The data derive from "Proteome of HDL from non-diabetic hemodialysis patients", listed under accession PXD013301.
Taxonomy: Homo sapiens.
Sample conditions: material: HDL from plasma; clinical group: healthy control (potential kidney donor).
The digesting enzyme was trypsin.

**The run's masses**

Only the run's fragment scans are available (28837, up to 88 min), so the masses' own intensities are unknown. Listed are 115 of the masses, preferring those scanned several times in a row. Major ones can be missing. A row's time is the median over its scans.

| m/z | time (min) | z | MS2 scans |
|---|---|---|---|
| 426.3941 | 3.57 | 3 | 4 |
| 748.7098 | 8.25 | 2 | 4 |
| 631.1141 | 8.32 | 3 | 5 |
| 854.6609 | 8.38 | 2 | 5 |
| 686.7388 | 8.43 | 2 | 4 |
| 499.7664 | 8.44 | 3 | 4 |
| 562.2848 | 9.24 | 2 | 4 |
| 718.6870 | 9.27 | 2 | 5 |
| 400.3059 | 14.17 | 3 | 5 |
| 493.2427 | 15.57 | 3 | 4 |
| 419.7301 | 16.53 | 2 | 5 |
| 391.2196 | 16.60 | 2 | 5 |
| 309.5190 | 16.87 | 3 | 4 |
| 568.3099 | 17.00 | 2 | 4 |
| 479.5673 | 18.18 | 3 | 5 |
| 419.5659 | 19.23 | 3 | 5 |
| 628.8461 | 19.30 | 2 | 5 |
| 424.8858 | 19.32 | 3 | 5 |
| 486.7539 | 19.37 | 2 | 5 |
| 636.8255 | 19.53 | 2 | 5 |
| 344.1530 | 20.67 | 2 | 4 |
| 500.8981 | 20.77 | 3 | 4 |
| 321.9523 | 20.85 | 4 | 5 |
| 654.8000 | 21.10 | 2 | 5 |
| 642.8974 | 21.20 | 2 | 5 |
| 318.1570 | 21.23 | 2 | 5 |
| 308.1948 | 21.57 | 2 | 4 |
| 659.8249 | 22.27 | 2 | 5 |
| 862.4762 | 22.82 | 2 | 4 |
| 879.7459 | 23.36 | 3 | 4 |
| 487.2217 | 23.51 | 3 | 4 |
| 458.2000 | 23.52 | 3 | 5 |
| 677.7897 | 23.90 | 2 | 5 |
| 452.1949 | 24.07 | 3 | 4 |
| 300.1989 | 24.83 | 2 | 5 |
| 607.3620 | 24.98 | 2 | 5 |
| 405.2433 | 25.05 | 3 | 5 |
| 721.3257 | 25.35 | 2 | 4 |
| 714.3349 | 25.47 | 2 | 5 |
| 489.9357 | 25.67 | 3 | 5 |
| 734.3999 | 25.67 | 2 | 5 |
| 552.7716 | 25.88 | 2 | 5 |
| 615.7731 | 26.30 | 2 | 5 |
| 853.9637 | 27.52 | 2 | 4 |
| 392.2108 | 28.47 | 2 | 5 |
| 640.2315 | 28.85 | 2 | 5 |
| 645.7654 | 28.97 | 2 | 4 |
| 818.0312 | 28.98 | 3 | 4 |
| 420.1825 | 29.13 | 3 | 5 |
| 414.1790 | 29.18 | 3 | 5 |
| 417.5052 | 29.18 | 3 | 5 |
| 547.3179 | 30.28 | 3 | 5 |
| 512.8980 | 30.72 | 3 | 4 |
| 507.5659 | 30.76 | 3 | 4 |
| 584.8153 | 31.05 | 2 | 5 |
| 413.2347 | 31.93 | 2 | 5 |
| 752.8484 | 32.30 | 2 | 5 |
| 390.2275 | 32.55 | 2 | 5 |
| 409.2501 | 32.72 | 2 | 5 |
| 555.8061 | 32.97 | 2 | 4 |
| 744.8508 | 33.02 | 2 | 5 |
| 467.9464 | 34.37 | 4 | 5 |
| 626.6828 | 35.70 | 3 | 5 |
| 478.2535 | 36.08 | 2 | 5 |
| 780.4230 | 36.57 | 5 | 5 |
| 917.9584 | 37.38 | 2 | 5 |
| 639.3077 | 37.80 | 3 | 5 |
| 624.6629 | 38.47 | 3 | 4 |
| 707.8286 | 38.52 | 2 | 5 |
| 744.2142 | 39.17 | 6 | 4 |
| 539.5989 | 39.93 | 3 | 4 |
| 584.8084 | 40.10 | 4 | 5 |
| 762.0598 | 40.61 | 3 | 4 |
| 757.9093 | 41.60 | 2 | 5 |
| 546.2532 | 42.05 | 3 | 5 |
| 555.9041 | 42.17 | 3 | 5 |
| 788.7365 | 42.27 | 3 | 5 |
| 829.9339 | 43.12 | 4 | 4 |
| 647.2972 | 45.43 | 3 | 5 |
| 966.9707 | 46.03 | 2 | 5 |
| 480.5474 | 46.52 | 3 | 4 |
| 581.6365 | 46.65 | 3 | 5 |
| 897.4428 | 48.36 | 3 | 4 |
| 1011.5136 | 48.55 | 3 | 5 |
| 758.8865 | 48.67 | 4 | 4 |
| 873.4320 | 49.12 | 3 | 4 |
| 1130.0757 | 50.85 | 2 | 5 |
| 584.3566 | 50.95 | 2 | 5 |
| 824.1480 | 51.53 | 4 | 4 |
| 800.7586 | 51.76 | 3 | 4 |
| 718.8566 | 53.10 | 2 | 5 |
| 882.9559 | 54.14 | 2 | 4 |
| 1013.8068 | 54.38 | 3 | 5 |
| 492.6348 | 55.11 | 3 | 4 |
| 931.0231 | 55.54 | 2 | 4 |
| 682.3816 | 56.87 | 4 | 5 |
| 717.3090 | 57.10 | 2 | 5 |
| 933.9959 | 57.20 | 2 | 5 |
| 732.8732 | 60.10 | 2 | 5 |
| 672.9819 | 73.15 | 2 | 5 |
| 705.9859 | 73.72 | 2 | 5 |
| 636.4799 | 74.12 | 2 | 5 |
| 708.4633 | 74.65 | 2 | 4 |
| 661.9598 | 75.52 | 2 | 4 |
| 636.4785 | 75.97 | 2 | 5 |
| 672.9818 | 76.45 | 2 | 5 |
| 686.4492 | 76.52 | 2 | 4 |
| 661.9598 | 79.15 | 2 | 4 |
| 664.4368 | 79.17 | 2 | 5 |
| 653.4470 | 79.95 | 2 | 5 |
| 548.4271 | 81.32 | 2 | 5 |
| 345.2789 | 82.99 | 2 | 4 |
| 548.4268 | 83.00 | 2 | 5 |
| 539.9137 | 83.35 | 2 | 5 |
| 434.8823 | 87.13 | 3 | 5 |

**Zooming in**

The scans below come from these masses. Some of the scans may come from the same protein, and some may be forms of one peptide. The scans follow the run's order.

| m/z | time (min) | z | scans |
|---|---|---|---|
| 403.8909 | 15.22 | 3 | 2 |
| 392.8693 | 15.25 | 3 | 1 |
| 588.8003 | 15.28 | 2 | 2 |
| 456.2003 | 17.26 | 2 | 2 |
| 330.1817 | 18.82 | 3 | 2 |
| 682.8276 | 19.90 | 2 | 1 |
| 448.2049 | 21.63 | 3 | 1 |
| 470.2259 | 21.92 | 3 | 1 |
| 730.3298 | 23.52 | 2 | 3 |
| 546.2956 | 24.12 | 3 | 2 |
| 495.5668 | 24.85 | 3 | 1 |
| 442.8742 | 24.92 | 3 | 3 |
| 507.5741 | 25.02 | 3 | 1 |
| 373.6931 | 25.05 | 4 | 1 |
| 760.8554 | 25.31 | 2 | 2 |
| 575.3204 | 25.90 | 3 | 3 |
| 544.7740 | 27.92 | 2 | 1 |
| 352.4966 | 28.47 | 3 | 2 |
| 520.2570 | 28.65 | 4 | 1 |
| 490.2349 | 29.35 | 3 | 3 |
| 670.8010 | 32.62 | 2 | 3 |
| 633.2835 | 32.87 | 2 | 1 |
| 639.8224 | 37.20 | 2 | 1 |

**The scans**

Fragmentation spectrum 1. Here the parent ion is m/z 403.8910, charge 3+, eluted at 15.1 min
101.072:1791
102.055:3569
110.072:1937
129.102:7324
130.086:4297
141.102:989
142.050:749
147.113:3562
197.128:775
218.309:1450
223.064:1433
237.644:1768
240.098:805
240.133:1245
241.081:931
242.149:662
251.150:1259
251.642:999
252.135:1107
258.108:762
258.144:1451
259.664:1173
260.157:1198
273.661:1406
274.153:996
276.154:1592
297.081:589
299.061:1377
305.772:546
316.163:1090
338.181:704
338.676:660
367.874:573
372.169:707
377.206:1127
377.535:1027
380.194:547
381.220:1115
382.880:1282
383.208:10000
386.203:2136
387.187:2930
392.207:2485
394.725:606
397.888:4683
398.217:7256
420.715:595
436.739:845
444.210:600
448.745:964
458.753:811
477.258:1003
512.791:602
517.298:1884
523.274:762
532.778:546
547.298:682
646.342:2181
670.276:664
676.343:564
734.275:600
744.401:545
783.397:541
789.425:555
Proposed peptide: QKLH(cam)ELQEK
ID confidence: unlikely
Not ruled out: (cam)-QKLHELQEK [unlikely]; QK(cam)LHELQEK [unlikely]
Fragment ions, assuming the first: 147.113 = y1, 276.154 = y2, 517.298 = y4, 646.342 = y5, 420.715 = y6^2, 477.258 = y7^2, 129.102 = y1-H2O, 130.086 = y1-NH3, 258.144 = y2-H2O, 386.203 = y3-H2O, 387.187 = y3-NH3, 240.133 = b2-NH3, 547.298 = b4-NH3, 273.661 = b4-H2O^2, 274.153 = b4-NH3^2, 676.343 = b5-NH3, 338.181 = b5-H2O^2, 338.676 = b5-NH3^2, 789.425 = b6-NH3, 394.725 = b6-H2O^2, 458.753 = b7-H2O^2, 523.274 = b8-H2O^2, 101.072 = a1, 397.888 = precursor-H2O^3, 398.217 = precursor-NH3^3, 240.098 = internal-QE-H2O, 242.149 = internal-LQ, 258.108 = internal-QE, 102.055 = Imm-E, 110.072 = Imm-H

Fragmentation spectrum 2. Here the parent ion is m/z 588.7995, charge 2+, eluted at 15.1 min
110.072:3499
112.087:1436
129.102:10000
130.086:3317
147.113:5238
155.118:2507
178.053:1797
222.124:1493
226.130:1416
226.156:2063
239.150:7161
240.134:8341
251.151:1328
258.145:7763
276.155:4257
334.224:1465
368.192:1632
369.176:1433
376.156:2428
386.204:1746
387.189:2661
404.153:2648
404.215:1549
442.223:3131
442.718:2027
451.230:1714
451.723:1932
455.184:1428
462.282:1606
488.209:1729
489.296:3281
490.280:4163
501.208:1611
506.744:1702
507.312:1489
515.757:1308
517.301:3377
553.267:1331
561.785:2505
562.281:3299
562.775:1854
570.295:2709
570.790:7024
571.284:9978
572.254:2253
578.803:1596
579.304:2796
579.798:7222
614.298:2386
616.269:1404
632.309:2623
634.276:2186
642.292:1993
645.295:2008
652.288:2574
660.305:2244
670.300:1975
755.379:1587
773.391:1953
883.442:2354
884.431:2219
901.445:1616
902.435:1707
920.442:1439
Proposed peptide: QKLHELQEK and an aluminium ion in place of three protons (+23.958 Da), position not fixed by the fragments
ID confidence: probable
Fragment ions: 147.113 = y1, 276.155 = y2, 404.215 = y3, 517.301 = y4, 670.300 = y5, 920.442 = y7, 507.312 = b4, 660.305 = b5, 773.391 = b6, 901.445 = b7, 451.230 = b7^2, 515.757 = b8^2, 129.102 = y1-H2O, 130.086 = y1-NH3, 258.145 = y2-H2O, 386.204 = y3-H2O, 387.189 = y3-NH3, 652.288 = y5-H2O, 902.435 = y7-H2O, 451.723 = y7-H2O^2, 239.150 = b2-H2O, 240.134 = b2-NH3, 489.296 = b4-H2O, 490.280 = b4-NH3, 642.292 = b5-H2O, 755.379 = b6-H2O, 883.442 = b7-H2O, 884.431 = b7-NH3, 442.223 = b7-H2O^2, 442.718 = b7-NH3^2, 506.744 = b8-H2O^2, 632.309 = a5, 579.798 = precursor-H2O^2, 251.151 = internal-LH, 404.153 = internal-LHE(al), 110.072 = Imm-H

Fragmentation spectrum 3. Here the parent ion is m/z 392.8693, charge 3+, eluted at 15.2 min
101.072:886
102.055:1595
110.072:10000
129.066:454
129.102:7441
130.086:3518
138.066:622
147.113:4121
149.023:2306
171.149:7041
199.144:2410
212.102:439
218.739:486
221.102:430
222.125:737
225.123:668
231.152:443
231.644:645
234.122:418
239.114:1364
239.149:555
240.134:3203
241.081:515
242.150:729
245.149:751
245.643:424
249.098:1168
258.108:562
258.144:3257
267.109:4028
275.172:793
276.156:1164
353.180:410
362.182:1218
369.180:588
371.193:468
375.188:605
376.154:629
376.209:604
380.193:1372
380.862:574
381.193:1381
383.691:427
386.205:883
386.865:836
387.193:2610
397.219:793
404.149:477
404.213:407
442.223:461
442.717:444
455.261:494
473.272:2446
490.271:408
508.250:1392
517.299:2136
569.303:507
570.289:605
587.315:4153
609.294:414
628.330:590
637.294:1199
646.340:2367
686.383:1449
Same neutral mass as scan 2, in a different charge state and at about the same time. Recurring here: scan 2's y1, y2, y3 and y4.
Proposed peptide: QKLHELQEK with an aluminium ion in place of three protons (+23.958 Da); the site is not settled
ID confidence: probable
Fragment ions: 147.113 = y1, 276.156 = y2, 404.213 = y3, 517.299 = y4, 387.193 = b6^2, 129.102 = y1-H2O, 130.086 = y1-NH3, 258.144 = y2-H2O, 386.205 = y3-H2O, 239.149 = b2-H2O, 240.134 = b2-NH3, 245.149 = b4-H2O^2, 245.643 = b4-NH3^2, 442.223 = b7-H2O^2, 442.717 = b7-NH3^2, 101.072 = a1, 386.865 = precursor-H2O^3, 353.180 = internal-LQE-H2O, 371.193 = internal-LQE, 404.149 = internal-LHE(al), 102.055 = Imm-E, 110.072 = Imm-H

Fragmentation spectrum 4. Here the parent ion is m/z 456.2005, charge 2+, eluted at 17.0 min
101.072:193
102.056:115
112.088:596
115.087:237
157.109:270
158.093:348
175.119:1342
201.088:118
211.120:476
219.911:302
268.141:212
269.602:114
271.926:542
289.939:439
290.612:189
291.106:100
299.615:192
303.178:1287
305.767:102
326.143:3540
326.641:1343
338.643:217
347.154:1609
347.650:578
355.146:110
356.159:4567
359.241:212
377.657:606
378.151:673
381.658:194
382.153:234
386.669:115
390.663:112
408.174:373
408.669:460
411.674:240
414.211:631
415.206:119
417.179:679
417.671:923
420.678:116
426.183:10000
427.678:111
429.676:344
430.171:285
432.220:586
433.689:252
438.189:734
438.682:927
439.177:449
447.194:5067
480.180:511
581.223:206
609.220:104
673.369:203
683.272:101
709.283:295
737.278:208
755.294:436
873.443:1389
Proposed peptide: unidentified

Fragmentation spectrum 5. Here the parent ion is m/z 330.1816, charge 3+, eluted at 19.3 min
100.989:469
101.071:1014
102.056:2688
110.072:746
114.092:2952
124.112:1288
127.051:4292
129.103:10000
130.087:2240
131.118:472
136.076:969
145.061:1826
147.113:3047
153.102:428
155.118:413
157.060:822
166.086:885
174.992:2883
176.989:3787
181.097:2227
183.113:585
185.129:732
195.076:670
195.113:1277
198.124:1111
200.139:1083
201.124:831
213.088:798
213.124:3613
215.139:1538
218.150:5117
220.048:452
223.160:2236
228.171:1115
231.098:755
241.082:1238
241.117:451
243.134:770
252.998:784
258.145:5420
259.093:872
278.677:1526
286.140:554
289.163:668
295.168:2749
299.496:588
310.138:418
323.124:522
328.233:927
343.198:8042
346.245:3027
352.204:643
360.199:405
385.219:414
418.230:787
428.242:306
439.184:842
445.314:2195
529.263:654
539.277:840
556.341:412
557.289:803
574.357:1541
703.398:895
Proposed peptide: (cam)-DLEEVKAK
ID confidence: likely
Not ruled out: D(cam)LEEVKAK [unlikely]
Fragment ions, assuming the first: 147.113 = y1, 218.150 = y2, 346.245 = y3, 445.314 = y4, 223.160 = y4^2, 574.357 = y5, 703.398 = y6, 352.204 = y6^2, 286.140 = b2, 129.103 = y1-H2O, 130.087 = y1-NH3, 200.139 = y2-H2O, 201.124 = y2-NH3, 328.233 = y3-H2O, 556.341 = y5-H2O, 278.677 = y5-H2O^2, 343.198 = y6-H2O^2, 145.061 = a1, 258.145 = a2, 102.056 = Imm-E

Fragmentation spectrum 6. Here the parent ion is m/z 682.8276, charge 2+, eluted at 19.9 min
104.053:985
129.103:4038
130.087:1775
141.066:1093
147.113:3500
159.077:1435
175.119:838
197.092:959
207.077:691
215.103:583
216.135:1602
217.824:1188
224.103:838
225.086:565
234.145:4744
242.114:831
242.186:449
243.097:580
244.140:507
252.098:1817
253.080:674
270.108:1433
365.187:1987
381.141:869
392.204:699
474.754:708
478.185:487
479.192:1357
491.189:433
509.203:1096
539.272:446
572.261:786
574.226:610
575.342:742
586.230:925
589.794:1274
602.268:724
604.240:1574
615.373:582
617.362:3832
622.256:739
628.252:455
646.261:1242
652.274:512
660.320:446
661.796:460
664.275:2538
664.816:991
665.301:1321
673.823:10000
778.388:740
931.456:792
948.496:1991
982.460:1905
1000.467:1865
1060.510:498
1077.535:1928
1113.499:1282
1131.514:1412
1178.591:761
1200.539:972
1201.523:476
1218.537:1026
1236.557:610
Proposed peptide: (cam)-ETEGLRQEMSK
ID confidence: possible
Not ruled out: E(cam)TEGLRQEMSK [unlikely]
Fragment ions, assuming the first: 147.113 = y1, 234.145 = y2, 365.187 = y3, 778.388 = y6, 948.496 = y8, 474.754 = y8^2, 1077.535 = y9, 539.272 = y9^2, 1178.591 = y10, 589.794 = y10^2, 1000.467 = b8, 1131.514 = b9, 1218.537 = b10, 129.103 = y1-H2O, 130.087 = y1-NH3, 216.135 = y2-H2O, 931.456 = y8-NH3, 1060.510 = y9-NH3, 270.108 = b2-H2O, 982.460 = b8-H2O, 1113.499 = b9-H2O, 1200.539 = b10-H2O, 1201.523 = b10-NH3, 159.077 = a1, 673.823 = precursor-H2O^2, 104.053 = Imm-M

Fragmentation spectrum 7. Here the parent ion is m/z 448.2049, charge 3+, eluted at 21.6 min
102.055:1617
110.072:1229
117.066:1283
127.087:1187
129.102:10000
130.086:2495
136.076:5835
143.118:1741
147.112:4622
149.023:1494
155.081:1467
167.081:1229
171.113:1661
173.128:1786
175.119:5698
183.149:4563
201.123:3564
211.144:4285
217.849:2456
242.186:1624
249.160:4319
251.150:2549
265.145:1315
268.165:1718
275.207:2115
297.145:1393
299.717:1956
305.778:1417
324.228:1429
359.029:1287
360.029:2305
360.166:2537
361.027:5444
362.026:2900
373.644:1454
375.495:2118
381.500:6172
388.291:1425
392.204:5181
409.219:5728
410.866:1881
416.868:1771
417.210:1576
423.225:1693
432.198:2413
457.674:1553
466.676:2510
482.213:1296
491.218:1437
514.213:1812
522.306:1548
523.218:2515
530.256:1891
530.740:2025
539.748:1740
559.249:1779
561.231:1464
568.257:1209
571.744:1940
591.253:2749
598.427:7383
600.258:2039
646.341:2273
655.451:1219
Proposed peptide: LSPLGEEM(ox)RDR with an aluminium ion in place of three protons (+23.958 Da); the site is not settled
ID confidence: possible
Fragment ions: 175.119 = y1, 297.145 = y4^2, 373.644 = y5^2, 466.676 = y7^2, 523.218 = y8^2, 571.744 = y9^2, 381.500 = y9^3, 201.123 = b2, 265.145 = y4-CH4SO^2, 457.674 = y7-H2O^2, 491.218 = y8-CH4SO^2, 514.213 = y8-H2O^2, 539.748 = y9-CH4SO^2, 173.128 = a2, 102.055 = Imm-E

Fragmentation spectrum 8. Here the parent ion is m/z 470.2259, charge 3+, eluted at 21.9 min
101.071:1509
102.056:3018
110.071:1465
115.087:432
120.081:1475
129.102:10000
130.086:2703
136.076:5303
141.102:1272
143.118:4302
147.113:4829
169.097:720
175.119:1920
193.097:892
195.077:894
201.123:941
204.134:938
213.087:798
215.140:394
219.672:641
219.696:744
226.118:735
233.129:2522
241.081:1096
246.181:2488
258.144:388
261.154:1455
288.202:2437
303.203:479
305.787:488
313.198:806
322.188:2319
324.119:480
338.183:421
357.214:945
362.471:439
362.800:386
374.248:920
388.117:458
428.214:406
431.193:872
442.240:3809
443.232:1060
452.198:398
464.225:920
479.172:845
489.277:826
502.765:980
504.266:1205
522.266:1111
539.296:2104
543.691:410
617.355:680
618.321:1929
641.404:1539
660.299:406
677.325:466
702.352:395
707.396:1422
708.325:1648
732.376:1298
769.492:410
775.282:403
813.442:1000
Proposed peptide: QEM(ox)SK(cam)DLEEVK
ID confidence: likely
Fragment ions: 147.113 = y1, 246.181 = y2, 504.266 = y4, 617.355 = y5, 732.376 = y6, 502.765 = y8^2, 129.102 = y1-H2O, 130.086 = y1-NH3, 357.214 = y3-H2O, 241.081 = b2-NH3, 388.117 = b3-NH3, 101.071 = a1, 464.225 = precursor-H2O^3, 102.056 = Imm-E

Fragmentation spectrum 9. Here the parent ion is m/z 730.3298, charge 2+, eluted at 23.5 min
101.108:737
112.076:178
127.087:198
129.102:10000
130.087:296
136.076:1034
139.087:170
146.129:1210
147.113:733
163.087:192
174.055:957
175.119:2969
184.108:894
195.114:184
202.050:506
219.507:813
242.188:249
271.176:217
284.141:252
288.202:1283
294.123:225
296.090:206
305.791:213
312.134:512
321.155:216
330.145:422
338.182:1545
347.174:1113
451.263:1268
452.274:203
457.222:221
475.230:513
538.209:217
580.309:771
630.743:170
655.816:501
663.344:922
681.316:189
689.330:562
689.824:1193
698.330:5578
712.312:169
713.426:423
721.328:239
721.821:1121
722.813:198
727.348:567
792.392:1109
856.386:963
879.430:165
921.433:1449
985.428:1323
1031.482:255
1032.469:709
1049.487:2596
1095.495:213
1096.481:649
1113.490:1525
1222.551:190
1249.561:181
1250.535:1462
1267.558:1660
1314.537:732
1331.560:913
Proposed peptide: KW(diox)QEEM(ox)ELYR
ID confidence: probable
Fragment ions: 175.119 = y1, 338.182 = y2, 451.263 = y3, 580.309 = y4, 727.348 = y5, 856.386 = y6, 985.428 = y7, 1113.490 = y8, 1331.560 = y9, 347.174 = b2, 475.230 = b3, 321.155 = y2-NH3, 663.344 = y5-CH4SO, 792.392 = y6-CH4SO, 921.433 = y7-CH4SO, 1049.487 = y8-CH4SO, 1267.558 = y9-CH4SO, 1314.537 = y9-NH3, 330.145 = b2-NH3, 457.222 = b3-H2O, 101.108 = a1, 698.330 = precursor-CH4SO^2, 721.328 = precursor-H2O^2, 721.821 = precursor-NH3^2, 136.076 = Imm-Y

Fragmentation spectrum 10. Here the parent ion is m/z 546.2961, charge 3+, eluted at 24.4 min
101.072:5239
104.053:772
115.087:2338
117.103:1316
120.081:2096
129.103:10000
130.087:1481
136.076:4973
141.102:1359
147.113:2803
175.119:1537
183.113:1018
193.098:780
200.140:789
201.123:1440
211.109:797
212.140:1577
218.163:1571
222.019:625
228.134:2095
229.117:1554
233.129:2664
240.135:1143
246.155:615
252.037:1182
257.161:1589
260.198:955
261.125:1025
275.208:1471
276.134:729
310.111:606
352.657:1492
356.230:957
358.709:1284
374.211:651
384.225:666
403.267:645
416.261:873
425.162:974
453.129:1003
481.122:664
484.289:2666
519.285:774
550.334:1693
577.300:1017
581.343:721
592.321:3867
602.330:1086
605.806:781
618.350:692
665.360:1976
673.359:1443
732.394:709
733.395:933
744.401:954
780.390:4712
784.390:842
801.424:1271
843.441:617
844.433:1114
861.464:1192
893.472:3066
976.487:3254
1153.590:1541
Proposed peptide: (cam)-AKVQPYLDDFQKK
ID confidence: possible
Not ruled out: AK(cam)VQPYLDDFQKK [unlikely]
Fragment ions, assuming the first: 147.113 = y1, 275.208 = y2, 403.267 = y3, 550.334 = y4, 665.360 = y5, 780.390 = y6, 893.472 = y7, 1153.590 = y9, 577.300 = y9^2, 257.161 = b2, 356.230 = b3, 484.289 = b4, 581.343 = b5, 744.401 = b6, 129.103 = y1-H2O, 130.087 = y1-NH3, 240.135 = b2-NH3, 120.081 = b2-H2O^2, 101.072 = a1, 136.076 = Imm-Y

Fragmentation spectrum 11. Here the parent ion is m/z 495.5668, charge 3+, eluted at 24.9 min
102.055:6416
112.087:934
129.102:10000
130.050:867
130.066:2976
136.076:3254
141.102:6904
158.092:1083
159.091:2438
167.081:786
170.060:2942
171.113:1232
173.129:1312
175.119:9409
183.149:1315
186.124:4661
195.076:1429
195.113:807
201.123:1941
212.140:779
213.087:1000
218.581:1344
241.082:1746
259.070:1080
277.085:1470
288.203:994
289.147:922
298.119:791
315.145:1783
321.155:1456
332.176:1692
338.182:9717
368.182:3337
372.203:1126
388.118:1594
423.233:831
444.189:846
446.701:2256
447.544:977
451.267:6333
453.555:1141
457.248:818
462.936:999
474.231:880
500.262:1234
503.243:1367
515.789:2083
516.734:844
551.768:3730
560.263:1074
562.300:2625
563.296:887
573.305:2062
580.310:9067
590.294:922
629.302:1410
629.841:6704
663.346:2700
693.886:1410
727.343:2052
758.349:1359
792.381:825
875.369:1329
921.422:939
Against scan 9, the neutral mass is about 25.03 Da heavier. Recurring here: scan 9's y1, y2, y3, y4 and y5. Shifted by that mass: that scan's b2 to 372.203, b3 to 500.262.
Proposed peptide: (cam)-KWQEEM(ox)ELYR
ID confidence: possible
Not ruled out: K(cam)WQEEM(ox)ELYR [unlikely]
Fragment ions, assuming the first: 175.119 = y1, 338.182 = y2, 451.267 = y3, 580.310 = y4, 727.343 = y5, 186.124 = b1, 372.203 = b2, 500.262 = b3, 629.302 = b4, 758.349 = b5, 158.092 = y1-NH3, 321.155 = y2-NH3, 562.300 = y4-H2O, 663.346 = y5-CH4SO, 444.189 = b6-H2O^2, 474.231 = precursor-CH4SO^3, 102.055 = Imm-E, 112.087 = Imm-R-NH3, 136.076 = Imm-Y, 159.091 = Imm-W

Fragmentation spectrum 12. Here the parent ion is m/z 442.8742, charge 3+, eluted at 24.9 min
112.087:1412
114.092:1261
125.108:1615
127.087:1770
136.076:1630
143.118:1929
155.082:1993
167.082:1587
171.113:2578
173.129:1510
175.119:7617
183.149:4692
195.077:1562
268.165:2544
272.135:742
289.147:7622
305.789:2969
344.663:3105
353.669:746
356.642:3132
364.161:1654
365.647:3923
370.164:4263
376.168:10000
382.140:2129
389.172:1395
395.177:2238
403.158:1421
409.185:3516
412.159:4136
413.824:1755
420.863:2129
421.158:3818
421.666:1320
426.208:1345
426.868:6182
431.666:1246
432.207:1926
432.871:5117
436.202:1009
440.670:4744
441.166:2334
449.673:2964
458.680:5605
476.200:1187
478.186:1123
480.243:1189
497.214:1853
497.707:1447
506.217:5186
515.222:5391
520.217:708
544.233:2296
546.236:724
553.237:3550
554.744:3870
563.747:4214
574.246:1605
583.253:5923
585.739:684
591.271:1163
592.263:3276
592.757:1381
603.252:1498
Proposed peptide: LSPLGEEMRDR with an aluminium ion in place of three protons (+23.958 Da); the site is not settled
ID confidence: probable
Fragment ions: 175.119 = y1, 289.147 = y4^2, 365.647 = y5^2, 458.680 = y7^2, 515.222 = y8^2, 563.747 = y9^2, 376.168 = y9^3, 272.135 = y2-H2O, 356.642 = y5-H2O^2, 449.673 = y7-H2O^2, 506.217 = y8-H2O^2, 554.744 = y9-H2O^2, 173.129 = a2, 268.165 = internal-PLG, 112.087 = Imm-R-NH3

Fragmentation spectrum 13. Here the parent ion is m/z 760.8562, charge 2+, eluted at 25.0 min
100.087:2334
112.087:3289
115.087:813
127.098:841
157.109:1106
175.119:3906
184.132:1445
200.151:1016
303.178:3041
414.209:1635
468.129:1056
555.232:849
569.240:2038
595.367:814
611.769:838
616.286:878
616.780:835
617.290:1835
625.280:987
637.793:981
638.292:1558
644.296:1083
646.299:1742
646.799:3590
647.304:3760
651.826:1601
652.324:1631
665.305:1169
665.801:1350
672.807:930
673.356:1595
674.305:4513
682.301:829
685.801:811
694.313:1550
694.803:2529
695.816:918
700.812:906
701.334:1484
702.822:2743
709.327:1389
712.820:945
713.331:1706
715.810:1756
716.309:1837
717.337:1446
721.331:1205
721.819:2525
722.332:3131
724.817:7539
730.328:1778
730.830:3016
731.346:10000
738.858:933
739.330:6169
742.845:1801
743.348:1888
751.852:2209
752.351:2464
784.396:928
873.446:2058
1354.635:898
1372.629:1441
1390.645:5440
Proposed peptide: VEPLRAELQEGAR, carrying an iron(III) ion in place of three protons (+52.911 Da) at an undetermined site
ID confidence: possible
Fragment ions: 175.119 = y1, 303.178 = y3, 673.356 = y6, 873.446 = y8, 638.292 = b11^2, 157.109 = y1-H2O, 414.209 = y4-H2O, 784.396 = y7-H2O, 751.852 = precursor-H2O^2, 752.351 = precursor-NH3^2, 112.087 = Imm-R-NH3

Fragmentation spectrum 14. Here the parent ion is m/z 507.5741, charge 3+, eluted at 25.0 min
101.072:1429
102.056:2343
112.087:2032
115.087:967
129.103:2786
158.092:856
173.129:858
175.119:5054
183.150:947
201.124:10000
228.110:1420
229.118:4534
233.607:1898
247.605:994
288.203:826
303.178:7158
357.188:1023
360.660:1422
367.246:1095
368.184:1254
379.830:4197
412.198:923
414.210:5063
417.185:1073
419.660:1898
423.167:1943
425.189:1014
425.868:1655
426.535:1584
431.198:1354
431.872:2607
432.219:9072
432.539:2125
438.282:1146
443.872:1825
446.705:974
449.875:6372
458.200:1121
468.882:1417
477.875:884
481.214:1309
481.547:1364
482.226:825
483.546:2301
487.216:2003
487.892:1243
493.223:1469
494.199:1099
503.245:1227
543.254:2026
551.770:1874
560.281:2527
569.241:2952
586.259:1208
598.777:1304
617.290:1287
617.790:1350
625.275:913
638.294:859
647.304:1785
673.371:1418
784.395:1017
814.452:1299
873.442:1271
Proposed peptide: VEPLRAELQEGAR plus an iron(III) ion in place of three protons (+52.911 Da), site not determined
ID confidence: probable
Fragment ions: 175.119 = y1, 303.178 = y3, 432.219 = y4, 560.281 = y5, 673.371 = y6, 229.118 = b2, 481.214 = b8^2, 158.092 = y1-NH3, 414.210 = y4-H2O, 543.254 = y5-NH3, 638.294 = y11-NH3^2, 201.124 = a2, 367.246 = internal-PLR, 438.282 = internal-PLRA, 101.072 = Imm-Q, 102.056 = Imm-E, 112.087 = Imm-R-NH3

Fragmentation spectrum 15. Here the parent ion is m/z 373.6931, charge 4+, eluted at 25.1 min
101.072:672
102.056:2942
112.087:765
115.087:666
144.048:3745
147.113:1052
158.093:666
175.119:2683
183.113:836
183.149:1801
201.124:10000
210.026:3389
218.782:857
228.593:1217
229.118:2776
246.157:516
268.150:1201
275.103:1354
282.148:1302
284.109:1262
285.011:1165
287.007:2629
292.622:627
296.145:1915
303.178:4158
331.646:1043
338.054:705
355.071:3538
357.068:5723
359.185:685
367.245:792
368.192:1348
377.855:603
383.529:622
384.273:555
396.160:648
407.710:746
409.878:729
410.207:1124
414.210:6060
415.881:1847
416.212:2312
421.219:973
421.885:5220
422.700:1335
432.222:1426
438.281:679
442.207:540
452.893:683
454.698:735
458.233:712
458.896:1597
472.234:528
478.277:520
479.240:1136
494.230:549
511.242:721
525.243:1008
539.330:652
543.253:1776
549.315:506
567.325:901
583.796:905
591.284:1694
Relative to scan 14, the neutral mass is about 28.96 Da lighter. Recurring here: scan 14's b2, y1, y3 and y4.
Proposed peptide: VEPLRAELQEGAR and an aluminium ion in place of three protons (+23.958 Da), position not fixed by the fragments
ID confidence: probable
Fragment ions: 175.119 = y1, 246.157 = y2, 303.178 = y3, 432.222 = y4, 583.796 = y10^2, 421.885 = y11^3, 229.118 = b2, 410.207 = b7^2, 158.093 = y1-NH3, 414.210 = y4-H2O, 543.253 = y5-NH3, 458.233 = b8-NH3^2, 201.124 = a2, 367.245 = internal-PLR, 438.281 = internal-PLRA, 494.230 = internal-LRAE(al), 591.284 = internal-PLRAE(al), 101.072 = Imm-Q, 102.056 = Imm-E, 112.087 = Imm-R-NH3

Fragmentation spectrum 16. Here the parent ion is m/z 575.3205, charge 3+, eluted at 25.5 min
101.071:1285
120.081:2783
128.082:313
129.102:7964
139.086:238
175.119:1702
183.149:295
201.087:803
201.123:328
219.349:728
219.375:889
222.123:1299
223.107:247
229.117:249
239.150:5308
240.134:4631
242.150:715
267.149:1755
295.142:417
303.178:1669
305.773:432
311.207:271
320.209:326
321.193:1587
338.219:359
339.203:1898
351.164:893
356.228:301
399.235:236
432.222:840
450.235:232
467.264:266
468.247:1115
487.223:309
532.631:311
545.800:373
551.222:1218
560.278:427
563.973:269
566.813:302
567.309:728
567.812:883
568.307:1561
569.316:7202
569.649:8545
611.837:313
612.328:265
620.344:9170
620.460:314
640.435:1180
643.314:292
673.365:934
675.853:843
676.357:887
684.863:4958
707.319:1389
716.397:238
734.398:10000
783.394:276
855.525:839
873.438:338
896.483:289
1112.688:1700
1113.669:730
Against scan 14, the neutral mass is about 203.24 Da heavier. The peaks in common include that scan's y1, y3, y4, y5 and y6.
Proposed peptide: QKVEPLRAELQEGAR
ID confidence: confident
Fragment ions: 175.119 = y1, 303.178 = y3, 432.222 = y4, 560.278 = y5, 673.365 = y6, 873.438 = y8, 620.344 = y11^2, 684.863 = y12^2, 734.398 = y13^2, 532.631 = y14^3, 356.228 = b3, 611.837 = y11-NH3^2, 675.853 = y12-H2O^2, 676.357 = y12-NH3^2, 239.150 = b2-H2O, 240.134 = b2-NH3, 120.081 = b2-H2O^2, 338.219 = b3-H2O, 339.203 = b3-NH3, 467.264 = b4-H2O, 468.247 = b4-NH3, 101.071 = a1, 569.316 = precursor-H2O^3, 569.649 = precursor-NH3^3, 201.087 = internal-AE, 201.123 = internal-VE-CO, 229.117 = internal-VE, 242.150 = internal-LQ

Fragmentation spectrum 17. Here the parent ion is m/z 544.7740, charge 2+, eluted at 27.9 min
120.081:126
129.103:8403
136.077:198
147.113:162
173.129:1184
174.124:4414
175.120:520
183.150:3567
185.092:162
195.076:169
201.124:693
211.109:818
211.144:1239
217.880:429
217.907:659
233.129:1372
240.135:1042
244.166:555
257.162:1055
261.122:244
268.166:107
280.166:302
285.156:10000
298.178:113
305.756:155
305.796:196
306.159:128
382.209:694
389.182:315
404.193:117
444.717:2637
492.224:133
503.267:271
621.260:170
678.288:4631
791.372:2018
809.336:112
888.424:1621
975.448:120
Proposed peptide: LSPLGEE(cam)MR
ID confidence: likely
Fragment ions: 175.120 = y1, 306.159 = y2, 492.224 = y3, 621.260 = y4, 678.288 = y5, 791.372 = y6, 888.424 = y7, 444.717 = y7^2, 975.448 = y8, 201.124 = b2, 298.178 = b3, 280.166 = b3-H2O, 173.129 = a2, 268.166 = internal-PLG

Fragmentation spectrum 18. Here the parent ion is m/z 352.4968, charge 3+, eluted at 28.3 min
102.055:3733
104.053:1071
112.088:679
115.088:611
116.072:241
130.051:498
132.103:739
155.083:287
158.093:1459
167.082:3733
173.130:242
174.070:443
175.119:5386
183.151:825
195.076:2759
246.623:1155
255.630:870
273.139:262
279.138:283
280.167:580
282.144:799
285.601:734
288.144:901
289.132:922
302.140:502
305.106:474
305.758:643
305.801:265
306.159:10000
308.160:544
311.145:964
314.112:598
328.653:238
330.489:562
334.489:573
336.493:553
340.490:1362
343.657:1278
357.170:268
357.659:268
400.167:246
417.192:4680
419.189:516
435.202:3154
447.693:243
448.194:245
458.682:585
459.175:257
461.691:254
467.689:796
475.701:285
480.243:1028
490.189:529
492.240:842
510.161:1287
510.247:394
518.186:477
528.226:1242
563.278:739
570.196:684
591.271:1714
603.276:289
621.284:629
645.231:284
Proposed peptide: LSPLGEEMR + an aluminium ion in place of three protons (+23.958 Da) (site open)
ID confidence: probable
Fragment ions: 175.119 = y1, 306.159 = y2, 435.202 = y3, 645.231 = y5, 621.284 = b6, 158.093 = y1-NH3, 289.132 = y2-NH3, 417.192 = y3-H2O, 570.196 = y4-H2O, 285.601 = y4-H2O^2, 314.112 = y5-H2O^2, 280.167 = b3-H2O, 603.276 = b6-H2O, 173.130 = a2, 102.055 = Imm-E, 104.053 = Imm-M, 112.088 = Imm-R-NH3

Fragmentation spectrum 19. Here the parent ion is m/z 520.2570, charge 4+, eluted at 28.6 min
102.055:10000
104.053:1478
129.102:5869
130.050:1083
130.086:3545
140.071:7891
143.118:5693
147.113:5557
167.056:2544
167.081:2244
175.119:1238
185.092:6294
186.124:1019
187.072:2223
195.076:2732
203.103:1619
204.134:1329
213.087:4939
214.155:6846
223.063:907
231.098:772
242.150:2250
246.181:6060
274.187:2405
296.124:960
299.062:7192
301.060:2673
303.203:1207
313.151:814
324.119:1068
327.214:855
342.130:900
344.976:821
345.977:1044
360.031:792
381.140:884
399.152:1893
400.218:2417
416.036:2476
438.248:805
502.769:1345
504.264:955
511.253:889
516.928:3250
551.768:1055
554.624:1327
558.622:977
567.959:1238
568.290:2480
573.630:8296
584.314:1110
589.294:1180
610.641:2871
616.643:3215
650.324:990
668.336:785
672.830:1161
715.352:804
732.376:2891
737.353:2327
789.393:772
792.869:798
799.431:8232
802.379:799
Proposed peptide: ETEGLRQEMSK(cam)DLEEVK
ID confidence: likely
Fragment ions: 147.113 = y1, 246.181 = y2, 504.264 = y4, 732.376 = y6, 502.769 = y8^2, 568.290 = y9^2, 516.928 = y12^3, 554.624 = y13^3, 573.630 = y14^3, 616.643 = y15^3, 650.324 = y16^3, 231.098 = b2, 129.102 = y1-H2O, 130.086 = y1-NH3, 715.352 = y6-NH3, 213.087 = b2-H2O, 342.130 = b3-H2O, 399.152 = b4-H2O, 668.336 = b6-H2O, 102.055 = a1, 203.103 = a2, 327.214 = internal-GLR, 104.053 = Imm-M

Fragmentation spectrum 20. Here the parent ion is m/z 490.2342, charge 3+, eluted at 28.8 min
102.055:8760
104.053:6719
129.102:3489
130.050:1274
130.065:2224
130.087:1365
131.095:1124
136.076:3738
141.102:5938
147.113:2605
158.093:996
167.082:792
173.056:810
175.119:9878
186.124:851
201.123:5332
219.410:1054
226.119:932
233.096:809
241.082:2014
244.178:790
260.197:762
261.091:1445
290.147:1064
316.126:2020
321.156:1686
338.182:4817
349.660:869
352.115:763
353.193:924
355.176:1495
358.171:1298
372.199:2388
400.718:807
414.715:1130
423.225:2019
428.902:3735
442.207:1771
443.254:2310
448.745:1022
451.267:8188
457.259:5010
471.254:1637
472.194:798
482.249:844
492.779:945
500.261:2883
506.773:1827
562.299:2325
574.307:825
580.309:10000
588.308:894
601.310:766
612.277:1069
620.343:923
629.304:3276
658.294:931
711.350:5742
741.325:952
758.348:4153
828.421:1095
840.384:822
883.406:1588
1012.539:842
Relative to scan 9, this peptide measures about 9.04 Da heavier. Recurring here: that scan's y1, y2, y3 and y4.
Proposed peptide: (cam)-KWQEEMELYR
ID confidence: likely
Not ruled out: K(cam)WQEEMELYR [unlikely]
Fragment ions, assuming the first: 175.119 = y1, 338.182 = y2, 451.267 = y3, 580.309 = y4, 711.350 = y5, 186.124 = b1, 500.261 = b3, 629.304 = b4, 758.348 = b5, 158.093 = y1-NH3, 321.156 = y2-NH3, 562.299 = y4-H2O, 355.176 = b2-NH3, 482.249 = b3-H2O, 612.277 = b4-NH3, 741.325 = b5-NH3, 601.310 = a4, 233.096 = internal-EM-CO, 261.091 = internal-EM, 102.055 = Imm-E, 104.053 = Imm-M, 136.076 = Imm-Y

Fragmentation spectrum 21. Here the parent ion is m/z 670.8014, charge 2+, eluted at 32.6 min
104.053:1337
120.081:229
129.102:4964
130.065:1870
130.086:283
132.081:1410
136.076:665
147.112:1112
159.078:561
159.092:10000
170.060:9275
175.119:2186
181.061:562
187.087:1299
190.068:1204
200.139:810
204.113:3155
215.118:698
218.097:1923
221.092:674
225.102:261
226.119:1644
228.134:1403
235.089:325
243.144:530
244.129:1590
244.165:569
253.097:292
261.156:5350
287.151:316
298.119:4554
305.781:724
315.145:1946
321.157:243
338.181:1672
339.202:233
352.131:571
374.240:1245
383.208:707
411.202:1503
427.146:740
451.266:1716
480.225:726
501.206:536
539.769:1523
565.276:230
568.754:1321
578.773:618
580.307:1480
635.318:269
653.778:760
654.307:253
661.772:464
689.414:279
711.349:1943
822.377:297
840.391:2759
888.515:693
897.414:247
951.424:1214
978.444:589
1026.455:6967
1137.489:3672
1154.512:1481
Compared with scan 9, this peptide measures about 119.06 Da lighter. The peaks in common include scan 9's y1, y2, y3 and y4.
Proposed peptide: WQE(cam)EMELYR
ID confidence: likely
Fragment ions: 175.119 = y1, 338.181 = y2, 451.266 = y3, 580.307 = y4, 711.349 = y5, 840.391 = y6, 1026.455 = y7, 1154.512 = y8, 315.145 = b2, 501.206 = b3, 321.157 = y2-NH3, 822.377 = y6-H2O, 1137.489 = y8-NH3, 568.754 = y8-H2O^2, 298.119 = b2-NH3, 287.151 = a2, 104.053 = Imm-M, 136.076 = Imm-Y, 159.092 = Imm-W

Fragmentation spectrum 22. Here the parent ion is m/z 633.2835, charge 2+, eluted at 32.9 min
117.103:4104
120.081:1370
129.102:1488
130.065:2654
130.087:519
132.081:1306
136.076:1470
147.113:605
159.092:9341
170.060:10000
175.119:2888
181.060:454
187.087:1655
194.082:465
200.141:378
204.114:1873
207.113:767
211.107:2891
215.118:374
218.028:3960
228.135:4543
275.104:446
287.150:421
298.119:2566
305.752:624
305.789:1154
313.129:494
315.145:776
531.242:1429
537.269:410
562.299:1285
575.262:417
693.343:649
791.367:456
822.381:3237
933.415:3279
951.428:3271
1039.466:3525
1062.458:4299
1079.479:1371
Proposed peptide: WQEEME(-h2o)LYR
ID confidence: probable
Fragment ions: 175.119 = y1, 562.299 = y4, 693.343 = y5, 822.381 = y6, 951.428 = y7, 1079.479 = y8, 315.145 = b2, 933.415 = y7-H2O, 1062.458 = y8-NH3, 531.242 = y8-H2O^2, 298.119 = b2-NH3, 287.150 = a2, 136.076 = Imm-Y, 159.092 = Imm-W

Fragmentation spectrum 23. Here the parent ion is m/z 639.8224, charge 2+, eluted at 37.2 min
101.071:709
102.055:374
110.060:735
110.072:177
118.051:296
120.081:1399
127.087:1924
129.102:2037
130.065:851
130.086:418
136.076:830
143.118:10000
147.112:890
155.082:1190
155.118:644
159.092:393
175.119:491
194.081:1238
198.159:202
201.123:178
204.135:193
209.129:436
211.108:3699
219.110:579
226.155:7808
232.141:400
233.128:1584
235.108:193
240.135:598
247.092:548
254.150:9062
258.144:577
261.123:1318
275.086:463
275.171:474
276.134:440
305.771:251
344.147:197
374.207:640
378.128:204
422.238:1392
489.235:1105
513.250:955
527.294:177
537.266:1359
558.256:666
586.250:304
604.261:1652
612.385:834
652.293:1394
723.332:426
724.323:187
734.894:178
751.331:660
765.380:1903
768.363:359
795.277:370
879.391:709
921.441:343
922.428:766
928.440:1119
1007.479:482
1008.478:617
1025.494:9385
Proposed peptide: (+26)-VQPYLDDFQK
ID confidence: likely
Fragment ions: 147.112 = y1, 275.171 = y2, 422.238 = y3, 537.266 = y4, 652.293 = y5, 765.380 = y6, 928.440 = y7, 1025.494 = y8, 513.250 = y8^2, 254.150 = b2, 129.102 = y1-H2O, 130.086 = y1-NH3, 258.144 = y2-NH3, 1007.479 = y8-H2O, 226.155 = a2, 233.128 = internal-PY-CO, 261.123 = internal-PY, 276.134 = internal-FQ, 344.147 = internal-LDD, 374.207 = internal-PYL, 378.128 = internal-DDF, 489.235 = internal-PYLD, 604.261 = internal-PYLDD, 751.331 = internal-PYLDDF, 101.071 = Imm-Q, 120.081 = Imm-F, 136.076 = Imm-Y

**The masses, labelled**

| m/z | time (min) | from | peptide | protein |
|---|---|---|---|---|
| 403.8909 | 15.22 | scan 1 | QKLH(cam)ELQEK (only a guess) | APOA1, if the peptide is right |
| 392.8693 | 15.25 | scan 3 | QKLHELQEK and an aluminium ion in place of three protons (+23.958 Da), position not fixed by the fragments | APOA1 |
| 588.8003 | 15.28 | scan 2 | QKLHELQEK and an aluminium ion in place of three protons (+23.958 Da), position not fixed by the fragments | APOA1 |
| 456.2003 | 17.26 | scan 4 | unknown | - |
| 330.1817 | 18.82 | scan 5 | (cam)-DLEEVKAK (uncertain) | APOA1, if the peptide is right |
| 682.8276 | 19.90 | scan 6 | (cam)-ETEGLRQEMSK (site uncertain) | APOA1 |
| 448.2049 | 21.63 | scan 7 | LSPLGEEM(ox)RDR and an aluminium ion in place of three protons (+23.958 Da), position not fixed by the fragments (only a guess) | APOA1, if the peptide is right |
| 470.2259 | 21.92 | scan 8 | QEM(ox)SK(cam)DLEEVK (uncertain) | APOA1, if the peptide is right |
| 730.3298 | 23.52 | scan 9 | KW(diox)QEEM(ox)ELYR | APOA1 |
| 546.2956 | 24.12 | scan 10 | (cam)-AKVQPYLDDFQKK (uncertain) | APOA1, if the peptide is right |
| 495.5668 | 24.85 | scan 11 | (cam)-KWQEEM(ox)ELYR (site uncertain) | APOA1 |
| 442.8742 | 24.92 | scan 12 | LSPLGEEMRDR with an aluminium ion in place of three protons (+23.958 Da); the site is not settled | APOA1 |
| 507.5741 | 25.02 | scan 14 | VEPLRAELQEGAR + an iron(III) ion in place of three protons (+52.911 Da) (site open) | APOA1 |
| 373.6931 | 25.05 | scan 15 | VEPLRAELQEGAR with an aluminium ion in place of three protons (+23.958 Da) (unlocalised) | APOA1 |
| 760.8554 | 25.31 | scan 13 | VEPLRAELQEGAR with an iron(III) ion in place of three protons (+52.911 Da) (unlocalised) (only a guess) | APOA1, if the peptide is right |
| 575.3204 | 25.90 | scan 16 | QKVEPLRAELQEGAR | APOA1 |
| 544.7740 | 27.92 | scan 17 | LSPLGEE(cam)MR (uncertain) | APOA1, if the peptide is right |
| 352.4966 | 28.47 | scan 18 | LSPLGEEMR plus an aluminium ion in place of three protons (+23.958 Da), site not determined | APOA1 |
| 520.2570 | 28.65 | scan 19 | ETEGLRQEMSK(cam)DLEEVK (uncertain) | APOA1, if the peptide is right |
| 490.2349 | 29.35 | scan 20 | (cam)-KWQEEMELYR (site uncertain) | APOA1 |
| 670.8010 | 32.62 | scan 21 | WQE(cam)EMELYR (uncertain) | APOA1, if the peptide is right |
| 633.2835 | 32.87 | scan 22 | WQEEME(-h2o)LYR | APOA1 |
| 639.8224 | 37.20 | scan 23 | (+26)-VQPYLDDFQK (uncertain) | APOA1, if the peptide is right |

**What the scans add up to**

- Scans 2, 3, 6, 9, 11, 12, 14, 15, 16, 18, 20 and 22: 8 peptides of Apolipoprotein A-I (APOA1, P02647). These scans cover residues 102-112 and 131-175 of its 267 residues. Scans 1, 5, 7, 8, 10, 13, 17, 19, 21 and 23 may belong here too.